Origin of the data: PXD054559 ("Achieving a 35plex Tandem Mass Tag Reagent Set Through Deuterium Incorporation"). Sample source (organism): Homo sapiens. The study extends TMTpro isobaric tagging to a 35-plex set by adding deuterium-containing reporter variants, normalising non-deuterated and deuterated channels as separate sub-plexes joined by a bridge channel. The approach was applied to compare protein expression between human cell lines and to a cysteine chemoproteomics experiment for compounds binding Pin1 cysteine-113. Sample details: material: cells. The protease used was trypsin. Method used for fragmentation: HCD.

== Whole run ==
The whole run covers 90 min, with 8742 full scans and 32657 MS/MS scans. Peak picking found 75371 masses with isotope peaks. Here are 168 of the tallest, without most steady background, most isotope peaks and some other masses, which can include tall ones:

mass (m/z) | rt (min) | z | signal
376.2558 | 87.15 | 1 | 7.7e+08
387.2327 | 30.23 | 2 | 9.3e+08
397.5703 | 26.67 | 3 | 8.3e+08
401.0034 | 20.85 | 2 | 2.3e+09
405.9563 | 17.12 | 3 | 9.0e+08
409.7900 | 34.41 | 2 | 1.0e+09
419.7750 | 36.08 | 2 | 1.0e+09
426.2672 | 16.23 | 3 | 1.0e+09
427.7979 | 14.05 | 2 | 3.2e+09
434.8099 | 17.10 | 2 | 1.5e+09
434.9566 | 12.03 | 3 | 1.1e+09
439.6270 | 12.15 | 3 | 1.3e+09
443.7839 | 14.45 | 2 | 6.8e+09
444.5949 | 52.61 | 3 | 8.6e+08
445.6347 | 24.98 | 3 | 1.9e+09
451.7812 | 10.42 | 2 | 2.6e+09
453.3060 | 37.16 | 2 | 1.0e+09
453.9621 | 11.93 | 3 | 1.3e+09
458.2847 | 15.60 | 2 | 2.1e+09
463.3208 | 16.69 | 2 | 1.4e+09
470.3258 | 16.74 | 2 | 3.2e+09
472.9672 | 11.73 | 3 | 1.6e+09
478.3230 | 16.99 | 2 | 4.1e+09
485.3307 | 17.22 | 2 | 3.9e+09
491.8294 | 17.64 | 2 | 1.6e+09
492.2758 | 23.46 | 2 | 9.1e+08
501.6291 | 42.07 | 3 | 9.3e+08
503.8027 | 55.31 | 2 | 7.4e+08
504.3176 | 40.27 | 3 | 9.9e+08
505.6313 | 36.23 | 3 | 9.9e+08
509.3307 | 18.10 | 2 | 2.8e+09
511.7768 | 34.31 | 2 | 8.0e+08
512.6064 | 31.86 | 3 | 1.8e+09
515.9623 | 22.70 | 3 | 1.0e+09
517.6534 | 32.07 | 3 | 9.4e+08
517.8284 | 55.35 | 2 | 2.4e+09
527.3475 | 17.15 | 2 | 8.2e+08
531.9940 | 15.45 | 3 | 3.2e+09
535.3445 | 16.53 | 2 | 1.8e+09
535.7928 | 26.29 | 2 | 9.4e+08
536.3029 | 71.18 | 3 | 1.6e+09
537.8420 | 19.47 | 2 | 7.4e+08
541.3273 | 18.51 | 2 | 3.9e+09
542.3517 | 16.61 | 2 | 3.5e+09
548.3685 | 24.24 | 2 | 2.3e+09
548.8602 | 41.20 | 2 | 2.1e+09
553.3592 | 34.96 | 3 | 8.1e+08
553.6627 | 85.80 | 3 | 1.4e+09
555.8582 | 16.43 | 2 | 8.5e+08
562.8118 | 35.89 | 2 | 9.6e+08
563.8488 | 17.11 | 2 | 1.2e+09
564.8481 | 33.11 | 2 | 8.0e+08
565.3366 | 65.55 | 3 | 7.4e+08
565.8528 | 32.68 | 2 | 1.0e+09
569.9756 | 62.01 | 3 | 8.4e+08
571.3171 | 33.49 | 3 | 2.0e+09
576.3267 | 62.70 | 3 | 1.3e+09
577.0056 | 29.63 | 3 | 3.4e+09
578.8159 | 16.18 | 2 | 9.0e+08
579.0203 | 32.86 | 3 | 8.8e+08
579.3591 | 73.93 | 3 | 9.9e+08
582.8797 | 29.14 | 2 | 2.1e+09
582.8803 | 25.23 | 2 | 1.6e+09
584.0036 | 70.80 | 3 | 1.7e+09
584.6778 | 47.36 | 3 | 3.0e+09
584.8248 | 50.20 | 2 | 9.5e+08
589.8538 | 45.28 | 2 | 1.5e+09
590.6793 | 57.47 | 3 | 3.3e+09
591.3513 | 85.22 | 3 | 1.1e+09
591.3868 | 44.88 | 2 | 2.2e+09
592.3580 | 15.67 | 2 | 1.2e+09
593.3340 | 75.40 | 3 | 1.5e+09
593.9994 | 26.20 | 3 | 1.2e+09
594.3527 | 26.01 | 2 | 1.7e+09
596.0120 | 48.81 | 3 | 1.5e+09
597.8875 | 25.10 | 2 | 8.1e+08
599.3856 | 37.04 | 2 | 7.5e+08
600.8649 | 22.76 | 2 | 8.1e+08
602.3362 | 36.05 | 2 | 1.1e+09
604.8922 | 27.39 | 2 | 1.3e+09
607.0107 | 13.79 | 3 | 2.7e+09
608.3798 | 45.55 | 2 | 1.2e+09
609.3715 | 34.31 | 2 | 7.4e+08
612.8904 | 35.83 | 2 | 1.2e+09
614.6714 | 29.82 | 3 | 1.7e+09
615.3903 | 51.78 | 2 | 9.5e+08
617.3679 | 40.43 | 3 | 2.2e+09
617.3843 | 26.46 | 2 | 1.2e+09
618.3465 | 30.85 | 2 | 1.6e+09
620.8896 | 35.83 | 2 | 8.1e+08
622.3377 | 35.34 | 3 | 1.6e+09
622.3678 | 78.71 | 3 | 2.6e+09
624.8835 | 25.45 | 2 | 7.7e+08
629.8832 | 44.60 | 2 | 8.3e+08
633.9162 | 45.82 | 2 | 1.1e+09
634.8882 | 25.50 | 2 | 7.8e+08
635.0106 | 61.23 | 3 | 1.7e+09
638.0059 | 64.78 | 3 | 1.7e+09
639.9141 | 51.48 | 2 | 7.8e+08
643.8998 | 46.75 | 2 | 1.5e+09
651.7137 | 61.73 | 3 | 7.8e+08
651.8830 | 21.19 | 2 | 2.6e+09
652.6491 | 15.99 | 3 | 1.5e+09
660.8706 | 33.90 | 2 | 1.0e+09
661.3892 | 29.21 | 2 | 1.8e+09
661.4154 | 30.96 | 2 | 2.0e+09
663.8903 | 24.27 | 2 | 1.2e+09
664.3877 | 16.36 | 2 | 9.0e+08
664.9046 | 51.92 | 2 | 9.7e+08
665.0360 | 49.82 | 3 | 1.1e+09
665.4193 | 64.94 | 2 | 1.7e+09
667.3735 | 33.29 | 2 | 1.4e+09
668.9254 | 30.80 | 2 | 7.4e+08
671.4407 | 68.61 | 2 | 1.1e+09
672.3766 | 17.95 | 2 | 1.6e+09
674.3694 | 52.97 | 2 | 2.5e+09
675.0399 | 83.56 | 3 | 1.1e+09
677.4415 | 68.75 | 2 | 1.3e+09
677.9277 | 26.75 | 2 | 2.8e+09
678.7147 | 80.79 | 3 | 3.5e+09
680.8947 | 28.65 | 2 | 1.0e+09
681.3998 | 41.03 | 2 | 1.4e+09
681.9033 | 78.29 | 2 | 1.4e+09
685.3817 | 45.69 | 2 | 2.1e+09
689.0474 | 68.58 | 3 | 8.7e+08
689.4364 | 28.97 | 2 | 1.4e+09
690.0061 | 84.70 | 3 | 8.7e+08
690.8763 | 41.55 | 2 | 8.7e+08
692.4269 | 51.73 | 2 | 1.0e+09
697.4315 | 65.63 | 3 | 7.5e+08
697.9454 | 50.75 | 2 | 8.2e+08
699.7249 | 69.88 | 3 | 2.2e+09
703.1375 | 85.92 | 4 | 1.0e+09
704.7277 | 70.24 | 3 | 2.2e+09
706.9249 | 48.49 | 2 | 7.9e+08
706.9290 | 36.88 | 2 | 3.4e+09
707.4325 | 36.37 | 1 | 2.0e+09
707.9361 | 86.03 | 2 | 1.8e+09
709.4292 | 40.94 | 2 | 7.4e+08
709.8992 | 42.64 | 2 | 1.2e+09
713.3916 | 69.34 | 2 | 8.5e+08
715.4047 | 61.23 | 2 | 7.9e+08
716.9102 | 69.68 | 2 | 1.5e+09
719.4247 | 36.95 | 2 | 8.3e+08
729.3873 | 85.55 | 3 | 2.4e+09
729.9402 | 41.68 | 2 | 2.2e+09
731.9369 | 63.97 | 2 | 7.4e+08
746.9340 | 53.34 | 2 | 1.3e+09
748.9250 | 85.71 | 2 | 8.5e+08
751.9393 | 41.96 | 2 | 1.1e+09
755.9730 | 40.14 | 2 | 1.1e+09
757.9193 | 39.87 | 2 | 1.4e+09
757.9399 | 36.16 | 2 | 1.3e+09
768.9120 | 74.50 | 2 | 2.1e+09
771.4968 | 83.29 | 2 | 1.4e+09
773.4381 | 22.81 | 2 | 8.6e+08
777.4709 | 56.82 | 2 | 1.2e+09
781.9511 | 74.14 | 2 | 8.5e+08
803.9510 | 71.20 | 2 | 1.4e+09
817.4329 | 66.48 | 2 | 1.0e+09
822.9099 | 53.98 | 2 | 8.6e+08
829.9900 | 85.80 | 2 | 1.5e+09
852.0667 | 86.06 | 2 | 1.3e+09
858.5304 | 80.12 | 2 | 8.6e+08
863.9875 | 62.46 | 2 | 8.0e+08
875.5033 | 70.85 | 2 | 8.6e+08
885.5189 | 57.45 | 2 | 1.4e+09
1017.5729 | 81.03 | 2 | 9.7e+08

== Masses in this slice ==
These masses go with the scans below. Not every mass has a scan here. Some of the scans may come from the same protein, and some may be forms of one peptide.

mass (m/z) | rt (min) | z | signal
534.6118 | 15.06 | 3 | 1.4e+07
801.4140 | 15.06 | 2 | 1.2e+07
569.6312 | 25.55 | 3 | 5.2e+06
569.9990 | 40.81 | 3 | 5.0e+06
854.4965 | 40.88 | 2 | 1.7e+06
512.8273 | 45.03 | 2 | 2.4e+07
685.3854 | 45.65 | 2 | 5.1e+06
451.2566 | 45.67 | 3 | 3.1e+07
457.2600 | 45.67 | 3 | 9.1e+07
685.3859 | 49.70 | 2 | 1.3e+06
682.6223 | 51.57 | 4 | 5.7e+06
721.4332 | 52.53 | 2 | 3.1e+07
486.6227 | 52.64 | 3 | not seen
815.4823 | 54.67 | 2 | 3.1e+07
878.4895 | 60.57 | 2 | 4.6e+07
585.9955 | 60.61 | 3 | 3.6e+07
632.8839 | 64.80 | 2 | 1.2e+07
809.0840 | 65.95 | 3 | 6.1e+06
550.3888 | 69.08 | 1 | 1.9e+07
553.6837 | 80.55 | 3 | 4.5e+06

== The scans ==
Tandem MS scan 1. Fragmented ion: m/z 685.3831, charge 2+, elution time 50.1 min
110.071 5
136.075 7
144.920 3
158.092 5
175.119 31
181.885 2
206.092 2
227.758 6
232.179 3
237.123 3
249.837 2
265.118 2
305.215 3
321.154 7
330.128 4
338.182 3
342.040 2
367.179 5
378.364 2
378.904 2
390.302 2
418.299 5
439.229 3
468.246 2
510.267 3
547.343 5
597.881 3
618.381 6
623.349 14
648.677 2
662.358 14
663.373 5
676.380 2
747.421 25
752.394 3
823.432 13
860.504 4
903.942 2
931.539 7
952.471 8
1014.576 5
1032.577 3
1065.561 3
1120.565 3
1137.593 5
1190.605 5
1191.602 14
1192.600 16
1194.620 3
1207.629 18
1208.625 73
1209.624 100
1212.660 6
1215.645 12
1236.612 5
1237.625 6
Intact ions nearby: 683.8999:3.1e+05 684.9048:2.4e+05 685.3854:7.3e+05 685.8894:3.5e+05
Best candidate: (tmtpro)-LEAEIATYR [very strong]
Source protein: Keratin, type I cytoskeletal 18 (KRT18, P05783) (or a close relative)
Identified fragments:
136.075,immonium Y
158.092,y1-NH3+
175.119,y1+
305.215,tag ion
321.154,y2-NH3+
330.128,int EAE
338.182,y2+
390.302,a1+
418.299,b1+
439.229,y3+
510.267,y4+
547.343,b2+
618.381,b3+
623.349,y5+
676.380,prec-H2O++
747.421,b4+
752.394,y6+
823.432,y7+
860.504,b5+
931.539,b6+
952.471,y8+
1014.576,b7-H2O+
1032.577,b7+

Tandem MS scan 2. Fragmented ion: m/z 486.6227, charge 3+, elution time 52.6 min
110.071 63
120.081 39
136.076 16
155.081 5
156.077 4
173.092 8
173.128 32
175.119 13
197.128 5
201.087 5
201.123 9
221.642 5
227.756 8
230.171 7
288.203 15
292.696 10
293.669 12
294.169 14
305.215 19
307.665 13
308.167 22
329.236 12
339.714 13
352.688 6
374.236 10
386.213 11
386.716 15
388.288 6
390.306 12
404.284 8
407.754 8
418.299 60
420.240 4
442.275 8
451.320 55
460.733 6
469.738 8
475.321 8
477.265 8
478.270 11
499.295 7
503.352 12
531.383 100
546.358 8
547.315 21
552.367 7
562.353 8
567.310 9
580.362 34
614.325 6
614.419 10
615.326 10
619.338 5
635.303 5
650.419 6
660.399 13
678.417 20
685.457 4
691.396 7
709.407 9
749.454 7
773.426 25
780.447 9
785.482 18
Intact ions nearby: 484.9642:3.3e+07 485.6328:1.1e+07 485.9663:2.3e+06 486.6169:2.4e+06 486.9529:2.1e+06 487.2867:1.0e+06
Best candidate: (tmtpro)-LLM(ox)AEEK(tmtpro) [weak] or (tmtpro)-LIM(ox)AEEK(tmtpro) [weak]
Mass alone cannot separate the I and L versions.
Source protein: Trifunctional enzyme subunit beta, mitochondrial (HADHB, P55084) (or a close relative)
Identified fragments under the best match:
305.215,tag ion
390.306,a1+
418.299,b1+
451.320,y1+
531.383,b2+
562.353,y2-H2O+
580.362,y2+
614.419,b3-CH4SO+
650.419,a3+
678.417,b3+
685.457,b4-CH4SO+
691.396,y3-H2O+
709.407,y3+
749.454,b4+
780.447,y4+

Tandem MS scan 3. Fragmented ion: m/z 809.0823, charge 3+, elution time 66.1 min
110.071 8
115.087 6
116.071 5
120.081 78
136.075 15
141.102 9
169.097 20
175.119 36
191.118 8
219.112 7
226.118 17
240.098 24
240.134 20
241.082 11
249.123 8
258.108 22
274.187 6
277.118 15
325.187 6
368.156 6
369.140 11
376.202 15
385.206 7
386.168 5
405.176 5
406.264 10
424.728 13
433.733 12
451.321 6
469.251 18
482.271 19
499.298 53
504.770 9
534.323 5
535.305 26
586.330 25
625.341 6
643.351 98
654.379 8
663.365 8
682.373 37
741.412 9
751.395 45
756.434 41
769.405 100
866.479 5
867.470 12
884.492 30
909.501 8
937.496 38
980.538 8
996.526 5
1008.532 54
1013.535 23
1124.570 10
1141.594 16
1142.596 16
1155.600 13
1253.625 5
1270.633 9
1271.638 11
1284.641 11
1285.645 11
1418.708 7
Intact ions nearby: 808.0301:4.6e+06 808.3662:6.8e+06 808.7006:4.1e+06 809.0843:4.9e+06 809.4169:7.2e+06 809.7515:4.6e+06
Best candidate: (tmtpro)-TEFSPAAFEQEQLGSPQVR [very strong]
Source protein: Mastermind-like protein 1 (MAML1, Q92585)
Identified fragments:
120.081,immonium F
141.102,int PA-CO
169.097,int PA
175.119,y1+
191.118,int AF-CO
219.112,int AF
226.118,int PQ
240.098,int EQ-H2O
240.134,int PAA
249.123,int EF-CO
258.108,int EQ
274.187,y2+
277.118,int EF
325.187,int PQV
368.156,int QEQ-H2O
386.168,int QEQ
405.176,int FEQ
406.264,b1+
482.271,y4-NH3+
499.298,y4+
535.305,b2+
586.330,y5+
625.341,y6-H2O+
643.351,y6+
654.379,a3+
682.373,b3+
741.412,a4+
751.395,b4-H2O+
756.434,y7+
769.405,b4+
866.479,y8-H2O+
867.470,y8-NH3+
884.492,y8+
909.501,a6+
937.496,b6+
980.538,a7+
1008.532,b7+
1013.535,y9+
1124.570,y10-NH3+
1141.594,y10+
1142.596,y10+ 13C
1155.600,b8+
1270.633,y11+
1271.638,y11+ 13C
1284.641,b9+
1285.645,b9+ 13C

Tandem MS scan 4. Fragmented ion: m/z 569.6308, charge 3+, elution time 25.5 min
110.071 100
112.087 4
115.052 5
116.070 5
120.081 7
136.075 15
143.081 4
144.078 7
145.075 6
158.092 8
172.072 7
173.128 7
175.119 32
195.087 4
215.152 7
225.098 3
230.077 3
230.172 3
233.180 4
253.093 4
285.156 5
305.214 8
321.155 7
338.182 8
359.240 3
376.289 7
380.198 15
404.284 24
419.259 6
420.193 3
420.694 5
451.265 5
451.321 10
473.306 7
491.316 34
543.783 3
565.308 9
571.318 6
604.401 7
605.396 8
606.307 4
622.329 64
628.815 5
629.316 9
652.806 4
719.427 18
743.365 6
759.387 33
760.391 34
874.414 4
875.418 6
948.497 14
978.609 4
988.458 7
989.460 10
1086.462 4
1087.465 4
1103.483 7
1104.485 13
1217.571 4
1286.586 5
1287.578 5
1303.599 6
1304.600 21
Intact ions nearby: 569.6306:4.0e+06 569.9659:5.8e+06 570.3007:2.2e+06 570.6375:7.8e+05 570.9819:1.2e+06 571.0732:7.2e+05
Best candidate: (tmtpro)-VSIDNDHGNLYR [very strong]
Source protein: Ral guanine nucleotide dissociation stimulator-like 3 (RGL3, Q3MIN7)
Identified fragments:
110.071,immonium H
112.087,immonium R-NH3
136.075,immonium Y
144.078,int GN-CO
158.092,y1-NH3+
172.072,int GN
175.119,y1+
195.087,int HG
225.098,int DH-CO
230.077,int DN
253.093,int DH
285.156,int GNL
305.214,tag ion
321.155,y2-NH3+
338.182,y2+
376.289,a1+
380.198,y6++
404.284,b1+
451.265,y3+
473.306,b2-H2O+
491.316,b2+
565.308,y4+
604.401,b3+
622.329,y5+
628.815,b9++
719.427,b4+
759.387,y6+
874.414,y7+
948.497,b6+
988.458,y8+
1086.462,y9-NH3+
1087.465,y9-NH3+ 13C
1103.483,y9+
1286.586,y11-NH3+
1287.578,y11-NH3+ 13C
1303.599,y11+

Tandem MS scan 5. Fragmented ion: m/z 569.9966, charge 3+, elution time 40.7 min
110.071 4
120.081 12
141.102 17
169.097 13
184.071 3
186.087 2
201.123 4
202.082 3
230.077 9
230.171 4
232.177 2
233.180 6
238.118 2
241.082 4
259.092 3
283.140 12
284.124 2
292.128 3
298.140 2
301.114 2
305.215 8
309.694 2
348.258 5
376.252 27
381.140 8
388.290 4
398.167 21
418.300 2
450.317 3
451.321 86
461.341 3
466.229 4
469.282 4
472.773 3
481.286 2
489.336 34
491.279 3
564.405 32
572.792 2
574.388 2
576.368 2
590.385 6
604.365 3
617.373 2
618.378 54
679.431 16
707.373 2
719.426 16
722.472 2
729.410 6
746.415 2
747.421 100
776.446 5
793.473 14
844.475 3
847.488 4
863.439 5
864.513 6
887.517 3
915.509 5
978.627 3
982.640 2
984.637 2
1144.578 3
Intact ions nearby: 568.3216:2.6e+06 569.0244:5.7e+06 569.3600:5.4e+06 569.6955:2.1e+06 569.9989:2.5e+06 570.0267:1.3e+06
Best candidate: (tmtpro)-ALEEPANDIK(tmtpro) [very strong]
Source protein: Endothelial cell-selective adhesion molecule (ESAM, Q96AP7)
Identified fragments:
141.102,int PA-CO
169.097,int PA
186.087,int AN
202.082,int ND-CO
230.077,int ND
241.082,int EE-H2O
259.092,int EE
283.140,int PAN
298.140,int EPA
301.114,int AND
305.215,tag ion
348.258,a1+
376.252,b1+
398.167,int PAND
451.321,y1+
461.341,a2+
472.773,y6-NH3++
481.286,y6++
489.336,b2+
564.405,y2+
590.385,a3+
618.378,b3+
679.431,y3+
719.426,a4+
729.410,b4-H2O+
747.421,b4+
776.446,y4-NH3+
793.473,y4+
844.475,b5+
847.488,y5-NH3+
864.513,y5+
887.517,a6+
915.509,b6+
1144.578,b8+

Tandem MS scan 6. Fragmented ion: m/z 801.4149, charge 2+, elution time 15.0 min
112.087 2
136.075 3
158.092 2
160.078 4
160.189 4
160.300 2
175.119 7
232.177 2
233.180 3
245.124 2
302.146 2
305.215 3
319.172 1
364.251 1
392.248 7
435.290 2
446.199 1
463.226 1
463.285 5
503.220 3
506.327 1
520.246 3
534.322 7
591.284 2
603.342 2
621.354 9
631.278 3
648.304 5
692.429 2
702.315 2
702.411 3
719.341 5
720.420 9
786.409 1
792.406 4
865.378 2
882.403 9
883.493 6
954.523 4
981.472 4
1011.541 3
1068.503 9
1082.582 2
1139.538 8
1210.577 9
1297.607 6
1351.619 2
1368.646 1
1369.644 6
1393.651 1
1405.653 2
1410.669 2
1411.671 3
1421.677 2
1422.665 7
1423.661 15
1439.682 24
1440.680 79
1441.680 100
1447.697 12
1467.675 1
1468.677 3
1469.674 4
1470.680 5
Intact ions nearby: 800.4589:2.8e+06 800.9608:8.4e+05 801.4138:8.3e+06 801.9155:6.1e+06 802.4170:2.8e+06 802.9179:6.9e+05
Best candidate: (tmtpro)-SAASVYAGAGGSGSR [very strong]
Source protein: Keratin, type I cytoskeletal 18 (KRT18, P05783) (or a close relative)
Identified fragments:
112.087,immonium R-NH3
136.075,immonium Y
158.092,y1-NH3+
175.119,y1+
245.124,y2-NH3+
302.146,y3-NH3+
305.215,tag ion
319.172,y3+
364.251,a1+
392.248,b1+
435.290,a2+
446.199,y5-NH3+
463.226,y5+
463.285,b2+
503.220,y6-NH3+
506.327,a3+
520.246,y6+
534.322,b3+
591.284,y7+
603.342,b4-H2O+
621.354,b4+
631.278,y8-NH3+
648.304,y8+
692.429,a5+
702.315,y9-NH3+
702.411,b5-H2O+
719.341,y9+
720.420,b5+
792.406,prec-H2O++
865.378,y10-NH3+
882.403,y10+
883.493,b6+
954.523,b7+
981.472,y11+
1011.541,b8+
1068.503,y12+
1082.582,b9+
1139.538,y13+
1210.577,y14+

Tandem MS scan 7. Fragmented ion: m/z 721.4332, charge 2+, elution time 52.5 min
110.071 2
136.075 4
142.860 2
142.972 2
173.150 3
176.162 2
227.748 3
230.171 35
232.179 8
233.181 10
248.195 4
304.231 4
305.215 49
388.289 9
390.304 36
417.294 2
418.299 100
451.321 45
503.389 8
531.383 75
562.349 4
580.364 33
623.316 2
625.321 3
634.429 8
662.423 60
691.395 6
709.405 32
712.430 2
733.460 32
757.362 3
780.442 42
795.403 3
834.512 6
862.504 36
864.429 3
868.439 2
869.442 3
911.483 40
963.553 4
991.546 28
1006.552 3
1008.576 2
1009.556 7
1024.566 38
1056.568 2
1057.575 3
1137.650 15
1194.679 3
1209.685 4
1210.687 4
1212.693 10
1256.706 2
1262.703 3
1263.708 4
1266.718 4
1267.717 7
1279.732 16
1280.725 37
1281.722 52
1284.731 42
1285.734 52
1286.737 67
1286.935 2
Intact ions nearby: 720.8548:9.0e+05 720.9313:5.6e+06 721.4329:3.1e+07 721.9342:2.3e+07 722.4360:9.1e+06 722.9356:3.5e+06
Best candidate: (tmtpro)-LLMAEEK(tmtpro) [weak] or (tmtpro)-LIMAEEK(tmtpro) [weak]
Mass alone cannot separate the I and L versions.
Source protein: Trifunctional enzyme subunit beta, mitochondrial (HADHB, P55084) (or a close relative)
Identified fragments under the best match:
305.215,tag ion
390.304,a1+
418.299,b1+
451.321,y1+
503.389,a2+
531.383,b2+
562.349,y2-H2O+
580.364,y2+
634.429,a3+
662.423,b3+
691.395,y3-H2O+
709.405,y3+
712.430,prec-H2O++
733.460,b4+
780.442,y4+
834.512,a5+
862.504,b5+
911.483,y5+
963.553,a6+
991.546,b6+
1006.552,y6-H2O+
1024.566,y6+

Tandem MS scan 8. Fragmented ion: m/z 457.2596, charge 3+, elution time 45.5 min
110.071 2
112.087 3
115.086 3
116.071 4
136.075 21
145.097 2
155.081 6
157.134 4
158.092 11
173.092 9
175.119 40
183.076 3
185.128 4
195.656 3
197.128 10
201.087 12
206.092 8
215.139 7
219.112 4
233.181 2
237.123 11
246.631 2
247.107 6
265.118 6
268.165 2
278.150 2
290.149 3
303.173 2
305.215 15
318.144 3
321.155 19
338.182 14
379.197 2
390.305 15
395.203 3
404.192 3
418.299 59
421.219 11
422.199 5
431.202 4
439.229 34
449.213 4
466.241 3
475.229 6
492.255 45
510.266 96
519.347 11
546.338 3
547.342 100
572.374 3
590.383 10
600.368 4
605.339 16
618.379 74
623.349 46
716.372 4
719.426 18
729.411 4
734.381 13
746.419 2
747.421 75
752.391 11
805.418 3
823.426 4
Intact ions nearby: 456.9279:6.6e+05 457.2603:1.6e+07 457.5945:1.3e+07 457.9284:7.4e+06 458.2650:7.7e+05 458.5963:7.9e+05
The same neutral mass as scan 1, at another charge, but 5 min earlier. Shared peaks include that scan's b4+, y1+, y2+, y3+, y4+, y5+, y6+ and y7+.
Best candidate: (tmtpro)-LEAEIATYR [very strong]
Source protein: Keratin, type I cytoskeletal 18 (KRT18, P05783) (or a close relative)
Identified fragments:
112.087,immonium R-NH3
136.075,immonium Y
145.097,int AT-CO
155.081,int AT-H2O
157.134,int IA-CO
158.092,y1-NH3+
173.092,int AT
175.119,y1+
183.076,int EA-H2O
185.128,int IA
201.087,int EA
237.123,int TY-CO
246.631,y4-H2O++
247.107,int TY-H2O
265.118,int TY
303.173,y5-H2O++
305.215,tag ion
321.155,y2-NH3+
338.182,y2+
390.305,a1+
418.299,b1+
421.219,y3-H2O+
422.199,y3-NH3+
439.229,y3+
492.255,y4-H2O+
510.266,y4+
519.347,a2+
547.342,b2+
590.383,a3+
600.368,b3-H2O+
605.339,y5-H2O+
618.379,b3+
623.349,y5+
719.426,a4+
729.411,b4-H2O+
734.381,y6-H2O+
747.421,b4+
752.391,y6+
805.418,y7-H2O+
823.426,y7+

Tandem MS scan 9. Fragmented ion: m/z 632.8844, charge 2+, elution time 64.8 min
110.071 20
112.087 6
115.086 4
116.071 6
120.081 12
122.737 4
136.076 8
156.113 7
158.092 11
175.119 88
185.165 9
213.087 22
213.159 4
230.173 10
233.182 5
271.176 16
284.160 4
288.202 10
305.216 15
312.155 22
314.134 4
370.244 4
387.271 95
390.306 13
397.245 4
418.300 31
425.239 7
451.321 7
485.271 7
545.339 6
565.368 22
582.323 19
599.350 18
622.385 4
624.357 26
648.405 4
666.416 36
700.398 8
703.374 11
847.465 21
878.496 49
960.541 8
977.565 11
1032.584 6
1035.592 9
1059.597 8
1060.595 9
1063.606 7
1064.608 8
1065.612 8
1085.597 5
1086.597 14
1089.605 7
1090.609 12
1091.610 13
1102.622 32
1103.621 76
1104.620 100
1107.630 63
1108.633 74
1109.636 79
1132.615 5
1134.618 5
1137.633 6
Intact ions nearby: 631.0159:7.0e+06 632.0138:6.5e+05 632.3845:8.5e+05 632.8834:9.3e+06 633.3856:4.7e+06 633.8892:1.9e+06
Best candidate: (tmtpro)-LFTPDVIR [very strong]
Source protein: NAD-dependent malic enzyme, mitochondrial (ME2, P23368)
Identified fragments:
112.087,immonium R-NH3
120.081,immonium F
158.092,y1-NH3+
175.119,y1+
271.176,y2-NH3+
288.202,y2+
305.216,tag ion
312.155,int PDV
314.134,int TPD
370.244,y3-NH3+
387.271,y3+
390.306,a1+
418.300,b1+
425.239,int PDVI
485.271,y4-NH3+
565.368,b2+
582.323,y5-NH3+
599.350,y5+
648.405,b3-H2O+
666.416,b3+
700.398,y6+
847.465,y7+
878.496,b5+
977.565,b6+

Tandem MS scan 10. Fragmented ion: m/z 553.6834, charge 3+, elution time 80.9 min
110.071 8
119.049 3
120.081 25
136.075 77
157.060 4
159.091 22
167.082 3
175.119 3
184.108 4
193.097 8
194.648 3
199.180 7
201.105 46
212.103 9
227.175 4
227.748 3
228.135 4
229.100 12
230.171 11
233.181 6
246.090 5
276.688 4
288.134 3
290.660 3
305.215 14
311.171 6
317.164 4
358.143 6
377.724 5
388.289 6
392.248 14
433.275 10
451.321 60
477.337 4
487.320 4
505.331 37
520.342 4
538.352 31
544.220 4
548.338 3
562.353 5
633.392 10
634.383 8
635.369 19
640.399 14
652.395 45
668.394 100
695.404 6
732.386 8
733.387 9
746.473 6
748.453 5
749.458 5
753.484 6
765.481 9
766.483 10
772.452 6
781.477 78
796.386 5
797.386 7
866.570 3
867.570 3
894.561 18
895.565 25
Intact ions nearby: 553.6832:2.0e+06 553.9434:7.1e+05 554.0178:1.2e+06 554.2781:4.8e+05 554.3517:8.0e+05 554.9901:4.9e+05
Best candidate: (tmtpro)-SLYLLINSK(tmtpro) [very strong]
Source protein: Ubiquitin-protein ligase E3C (UBE3C, Q15386)
Identified fragments:
136.075,immonium Y
199.180,int LL-CO
227.175,int LL
228.135,int IN
305.215,tag ion
392.248,b1+
451.321,y1+
477.337,a2+
487.320,b2-H2O+
505.331,b2+
520.342,y2-H2O+
538.352,y2+
634.383,y3-H2O+
635.369,y3-NH3+
640.399,a3+
652.395,y3+
668.394,b3+
748.453,y4-NH3+
753.484,a4+
765.481,y4+
781.477,b4+
866.570,a5+
867.570,a5+ 13C
894.561,b5+

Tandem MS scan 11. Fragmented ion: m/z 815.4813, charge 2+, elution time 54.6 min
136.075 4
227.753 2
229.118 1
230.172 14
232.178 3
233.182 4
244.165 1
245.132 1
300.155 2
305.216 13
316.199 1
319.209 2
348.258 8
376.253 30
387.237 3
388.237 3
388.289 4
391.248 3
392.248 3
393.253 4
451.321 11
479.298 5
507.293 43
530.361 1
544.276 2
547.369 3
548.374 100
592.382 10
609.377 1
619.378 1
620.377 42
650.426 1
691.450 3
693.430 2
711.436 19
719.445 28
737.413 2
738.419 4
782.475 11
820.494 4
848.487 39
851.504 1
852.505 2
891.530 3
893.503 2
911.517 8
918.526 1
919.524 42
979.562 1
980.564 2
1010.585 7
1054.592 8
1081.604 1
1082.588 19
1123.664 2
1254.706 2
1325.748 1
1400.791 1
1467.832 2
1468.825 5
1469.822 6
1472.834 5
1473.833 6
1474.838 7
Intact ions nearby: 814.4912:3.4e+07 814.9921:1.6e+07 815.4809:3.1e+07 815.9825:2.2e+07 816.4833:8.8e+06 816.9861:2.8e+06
Best candidate: (tmtpro)-AMIVEAYPK(tmtpro) [very strong]
Source protein: Trifunctional enzyme subunit beta, mitochondrial (HADHB, P55084)
Identified fragments:
136.075,immonium Y
229.118,int VE
245.132,int MI
300.155,int VEA
305.216,tag ion
348.258,a1+
376.253,b1+
451.321,y1+
479.298,a2+
507.293,b2+
530.361,y2-H2O+
548.374,y2+
592.382,a3+
620.377,b3+
691.450,a4+
693.430,y3-H2O+
711.436,y3+
719.445,b4+
782.475,y4+
820.494,a5+
848.487,b5+
891.530,a6+
893.503,y5-H2O+
911.517,y5+
919.524,b6+
1010.585,y6+
1054.592,a7+
1082.588,b7+
1123.664,y7+
1254.706,y8+

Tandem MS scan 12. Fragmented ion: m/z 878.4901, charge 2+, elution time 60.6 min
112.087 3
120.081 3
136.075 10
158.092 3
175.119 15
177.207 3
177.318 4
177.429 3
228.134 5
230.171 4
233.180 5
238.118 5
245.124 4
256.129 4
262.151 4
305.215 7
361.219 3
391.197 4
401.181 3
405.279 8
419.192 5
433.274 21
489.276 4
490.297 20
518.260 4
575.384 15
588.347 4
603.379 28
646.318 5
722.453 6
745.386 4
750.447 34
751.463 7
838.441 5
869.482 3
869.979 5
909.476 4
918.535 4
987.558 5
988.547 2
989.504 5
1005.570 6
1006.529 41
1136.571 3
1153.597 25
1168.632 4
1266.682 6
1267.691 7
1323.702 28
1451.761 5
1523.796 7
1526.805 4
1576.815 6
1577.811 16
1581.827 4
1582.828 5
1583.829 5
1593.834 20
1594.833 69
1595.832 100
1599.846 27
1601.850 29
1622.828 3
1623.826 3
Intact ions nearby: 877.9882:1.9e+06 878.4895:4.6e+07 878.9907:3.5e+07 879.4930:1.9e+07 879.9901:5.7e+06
Best candidate: (tmtpro)-QGIFPASYVQVSR [very strong]
Source protein: Vinexin (SORBS3, O60504)
Identified fragments:
112.087,immonium R-NH3
120.081,immonium F
136.075,immonium Y
158.092,y1-NH3+
175.119,y1+
228.134,int VQ
238.118,int PAS-H2O
245.124,y2-NH3+
256.129,int PAS
262.151,y2+
305.215,tag ion
361.219,y3+
391.197,int YVQ
405.279,a1+
419.192,int PASY
433.274,b1+
489.276,y4+
490.297,b2+
518.260,int PASYV
575.384,a3+
588.347,y5+
603.379,b3+
646.318,int PASYVQ
722.453,a4+
750.447,b4+
838.441,y7+
869.482,prec-H2O++
869.979,prec-NH3++
909.476,y8+
918.535,b6+
987.558,b7-H2O+
988.547,b7-NH3+
989.504,y9-NH3+
1005.570,b7+
1006.529,y9+
1136.571,y10-NH3+
1153.597,y10+
1168.632,b8+
1266.682,y11+
1267.691,b9+
1323.702,y12+

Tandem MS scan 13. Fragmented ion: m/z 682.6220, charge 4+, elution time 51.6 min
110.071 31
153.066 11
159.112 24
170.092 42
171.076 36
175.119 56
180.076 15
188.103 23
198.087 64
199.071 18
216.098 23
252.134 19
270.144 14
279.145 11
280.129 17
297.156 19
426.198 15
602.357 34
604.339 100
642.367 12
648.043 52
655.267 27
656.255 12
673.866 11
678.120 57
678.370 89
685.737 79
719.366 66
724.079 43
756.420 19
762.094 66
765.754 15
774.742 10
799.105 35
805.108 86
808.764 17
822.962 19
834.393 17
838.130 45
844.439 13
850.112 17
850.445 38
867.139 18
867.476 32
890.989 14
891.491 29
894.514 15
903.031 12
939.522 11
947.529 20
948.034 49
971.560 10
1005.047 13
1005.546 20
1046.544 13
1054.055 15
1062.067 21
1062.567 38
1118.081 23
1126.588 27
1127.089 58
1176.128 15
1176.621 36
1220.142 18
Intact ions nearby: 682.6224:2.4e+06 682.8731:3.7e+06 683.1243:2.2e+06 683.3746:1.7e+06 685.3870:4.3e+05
Best candidate: QSVENDIHGLRK(tmtpro)VIDDTNITR [very strong]
Source protein: Keratin, type I cytoskeletal 18 (KRT18, P05783) (or a close relative)
Identified fragments:
110.071,immonium H
175.119,y1+
188.103,a2+
198.087,b2-H2O+
199.071,b2-NH3+
216.098,b2+
297.156,b3-H2O+
426.198,b4-H2O+
602.357,y13+++
604.339,y5+
648.043,y14+++
655.267,b6-H2O+
656.255,b6-NH3+
678.120,prec-H2O++++
678.370,prec-NH3++++
685.737,y15+++
719.366,y6+
724.079,y16+++
762.094,y17+++
805.108,y18+++
834.393,y7+
838.130,y19+++
867.139,y20+++
867.476,y20+++ 13C
894.514,y13-NH3++
903.031,y13++
971.560,y14++
1005.047,b15++
1005.546,b15++ 13C
1046.544,y9+
1054.055,b16-NH3++
1062.567,b16++

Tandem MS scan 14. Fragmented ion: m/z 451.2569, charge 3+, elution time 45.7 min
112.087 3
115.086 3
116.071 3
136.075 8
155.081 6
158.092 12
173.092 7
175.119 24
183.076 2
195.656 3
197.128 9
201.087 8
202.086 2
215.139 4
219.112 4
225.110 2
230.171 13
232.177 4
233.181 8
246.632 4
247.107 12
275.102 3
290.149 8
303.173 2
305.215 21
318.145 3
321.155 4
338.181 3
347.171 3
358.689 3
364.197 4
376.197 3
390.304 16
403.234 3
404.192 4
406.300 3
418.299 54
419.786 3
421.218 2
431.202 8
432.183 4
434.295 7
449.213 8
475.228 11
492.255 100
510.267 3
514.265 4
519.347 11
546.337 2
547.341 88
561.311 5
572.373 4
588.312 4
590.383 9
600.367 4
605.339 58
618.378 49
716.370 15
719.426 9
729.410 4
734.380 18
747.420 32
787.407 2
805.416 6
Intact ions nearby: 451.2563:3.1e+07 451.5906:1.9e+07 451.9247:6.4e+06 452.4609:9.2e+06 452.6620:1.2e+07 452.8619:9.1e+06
Compared with scan 1, this peptide measures about 18.00 Da lighter. Recurring here: scan 1's b1+, b2+, b3+, b4+, y1+ and y2+. Shifted by that mass: scan 1's y3+ to 421.218, y4+ to 492.255, y5+ to 605.339, y6+ to 734.380, y7+ to 805.416.
Best candidate: (tmtpro)-LEAEIAT(-h2o)YR [strong]
Source protein: Keratin, type I cytoskeletal 18 (KRT18, P05783) (or a close relative)
Identified fragments:
112.087,immonium R-NH3
136.075,immonium Y
155.081,int AT(-h2o)
158.092,y1-NH3+
173.092,int EA-CO
175.119,y1+
183.076,int EA-H2O
201.087,int EA
219.112,int T(-h2o)Y-CO
246.632,y4++
247.107,int T(-h2o)Y
303.173,y5++
305.215,tag ion
318.145,int AT(-h2o)Y
321.155,y2-NH3+
338.181,y2+
358.689,y6-H2O++
390.304,a1+
404.192,y3-NH3+
418.299,b1+
421.218,y3+
475.228,y4-NH3+
492.255,y4+
519.347,a2+
547.341,b2+
588.312,y5-NH3+
590.383,a3+
600.367,b3-H2O+
605.339,y5+
618.378,b3+
716.370,y6-H2O+
719.426,a4+
729.410,b4-H2O+
734.380,y6+
747.420,b4+
787.407,y7-H2O+
805.416,y7+

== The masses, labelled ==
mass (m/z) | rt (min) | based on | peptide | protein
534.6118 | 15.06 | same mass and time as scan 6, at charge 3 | (tmtpro)-SAASVYAGAGGSGSR | KRT18 (or a close relative)
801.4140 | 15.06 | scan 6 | (tmtpro)-SAASVYAGAGGSGSR | KRT18 (or a close relative)
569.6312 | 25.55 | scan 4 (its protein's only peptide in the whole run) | (tmtpro)-VSIDNDHGNLYR | RGL3 (rests on one peptide)
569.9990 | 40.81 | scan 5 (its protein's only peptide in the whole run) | (tmtpro)-ALEEPANDIK(tmtpro) | ESAM (rests on one peptide)
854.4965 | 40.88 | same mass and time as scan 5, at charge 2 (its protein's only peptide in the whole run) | (tmtpro)-ALEEPANDIK(tmtpro) | ESAM (rests on one peptide)
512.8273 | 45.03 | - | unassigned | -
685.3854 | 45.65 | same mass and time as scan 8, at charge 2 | (tmtpro)-LEAEIATYR | KRT18 (or a close relative)
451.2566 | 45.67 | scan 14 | (tmtpro)-LEAEIAT(-h2o)YR | KRT18 (or a close relative)
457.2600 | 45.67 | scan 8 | (tmtpro)-LEAEIATYR | KRT18 (or a close relative)
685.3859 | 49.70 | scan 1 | (tmtpro)-LEAEIATYR | KRT18 (or a close relative)
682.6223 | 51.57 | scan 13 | QSVENDIHGLRK(tmtpro)VIDDTNITR | KRT18 (or a close relative)
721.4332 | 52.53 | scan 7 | (tmtpro)-LLMAEEK(tmtpro) (I or L uncertain) | HADHB (or a close relative)
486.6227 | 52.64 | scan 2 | (tmtpro)-LLM(ox)AEEK(tmtpro) (I or L uncertain) | HADHB (or a close relative)
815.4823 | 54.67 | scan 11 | (tmtpro)-AMIVEAYPK(tmtpro) | HADHB
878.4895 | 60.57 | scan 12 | (tmtpro)-QGIFPASYVQVSR | SORBS3
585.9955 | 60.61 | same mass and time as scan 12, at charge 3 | (tmtpro)-QGIFPASYVQVSR | SORBS3
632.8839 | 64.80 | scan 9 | (tmtpro)-LFTPDVIR | ME2
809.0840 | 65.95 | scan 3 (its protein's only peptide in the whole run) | (tmtpro)-TEFSPAAFEQEQLGSPQVR | MAML1 (rests on one peptide)
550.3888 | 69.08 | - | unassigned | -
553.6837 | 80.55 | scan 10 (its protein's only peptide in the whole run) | (tmtpro)-SLYLLINSK(tmtpro) | UBE3C (rests on one peptide)

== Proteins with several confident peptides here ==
- Scans 1, 6, 8, 13 and 14: 3 peptides of Keratin, type I cytoskeletal 18 (KRT18, P05783). These scans cover residues 31-45, 176-196 and 373-381 of its 430 residues.
- Scans 2, 7 and 11: 2 peptides of Trifunctional enzyme subunit beta, mitochondrial (HADHB, P55084). These scans cover residues 319-325 and 466-474 of its 474 residues. 1 of the peptides could also come from a close relative.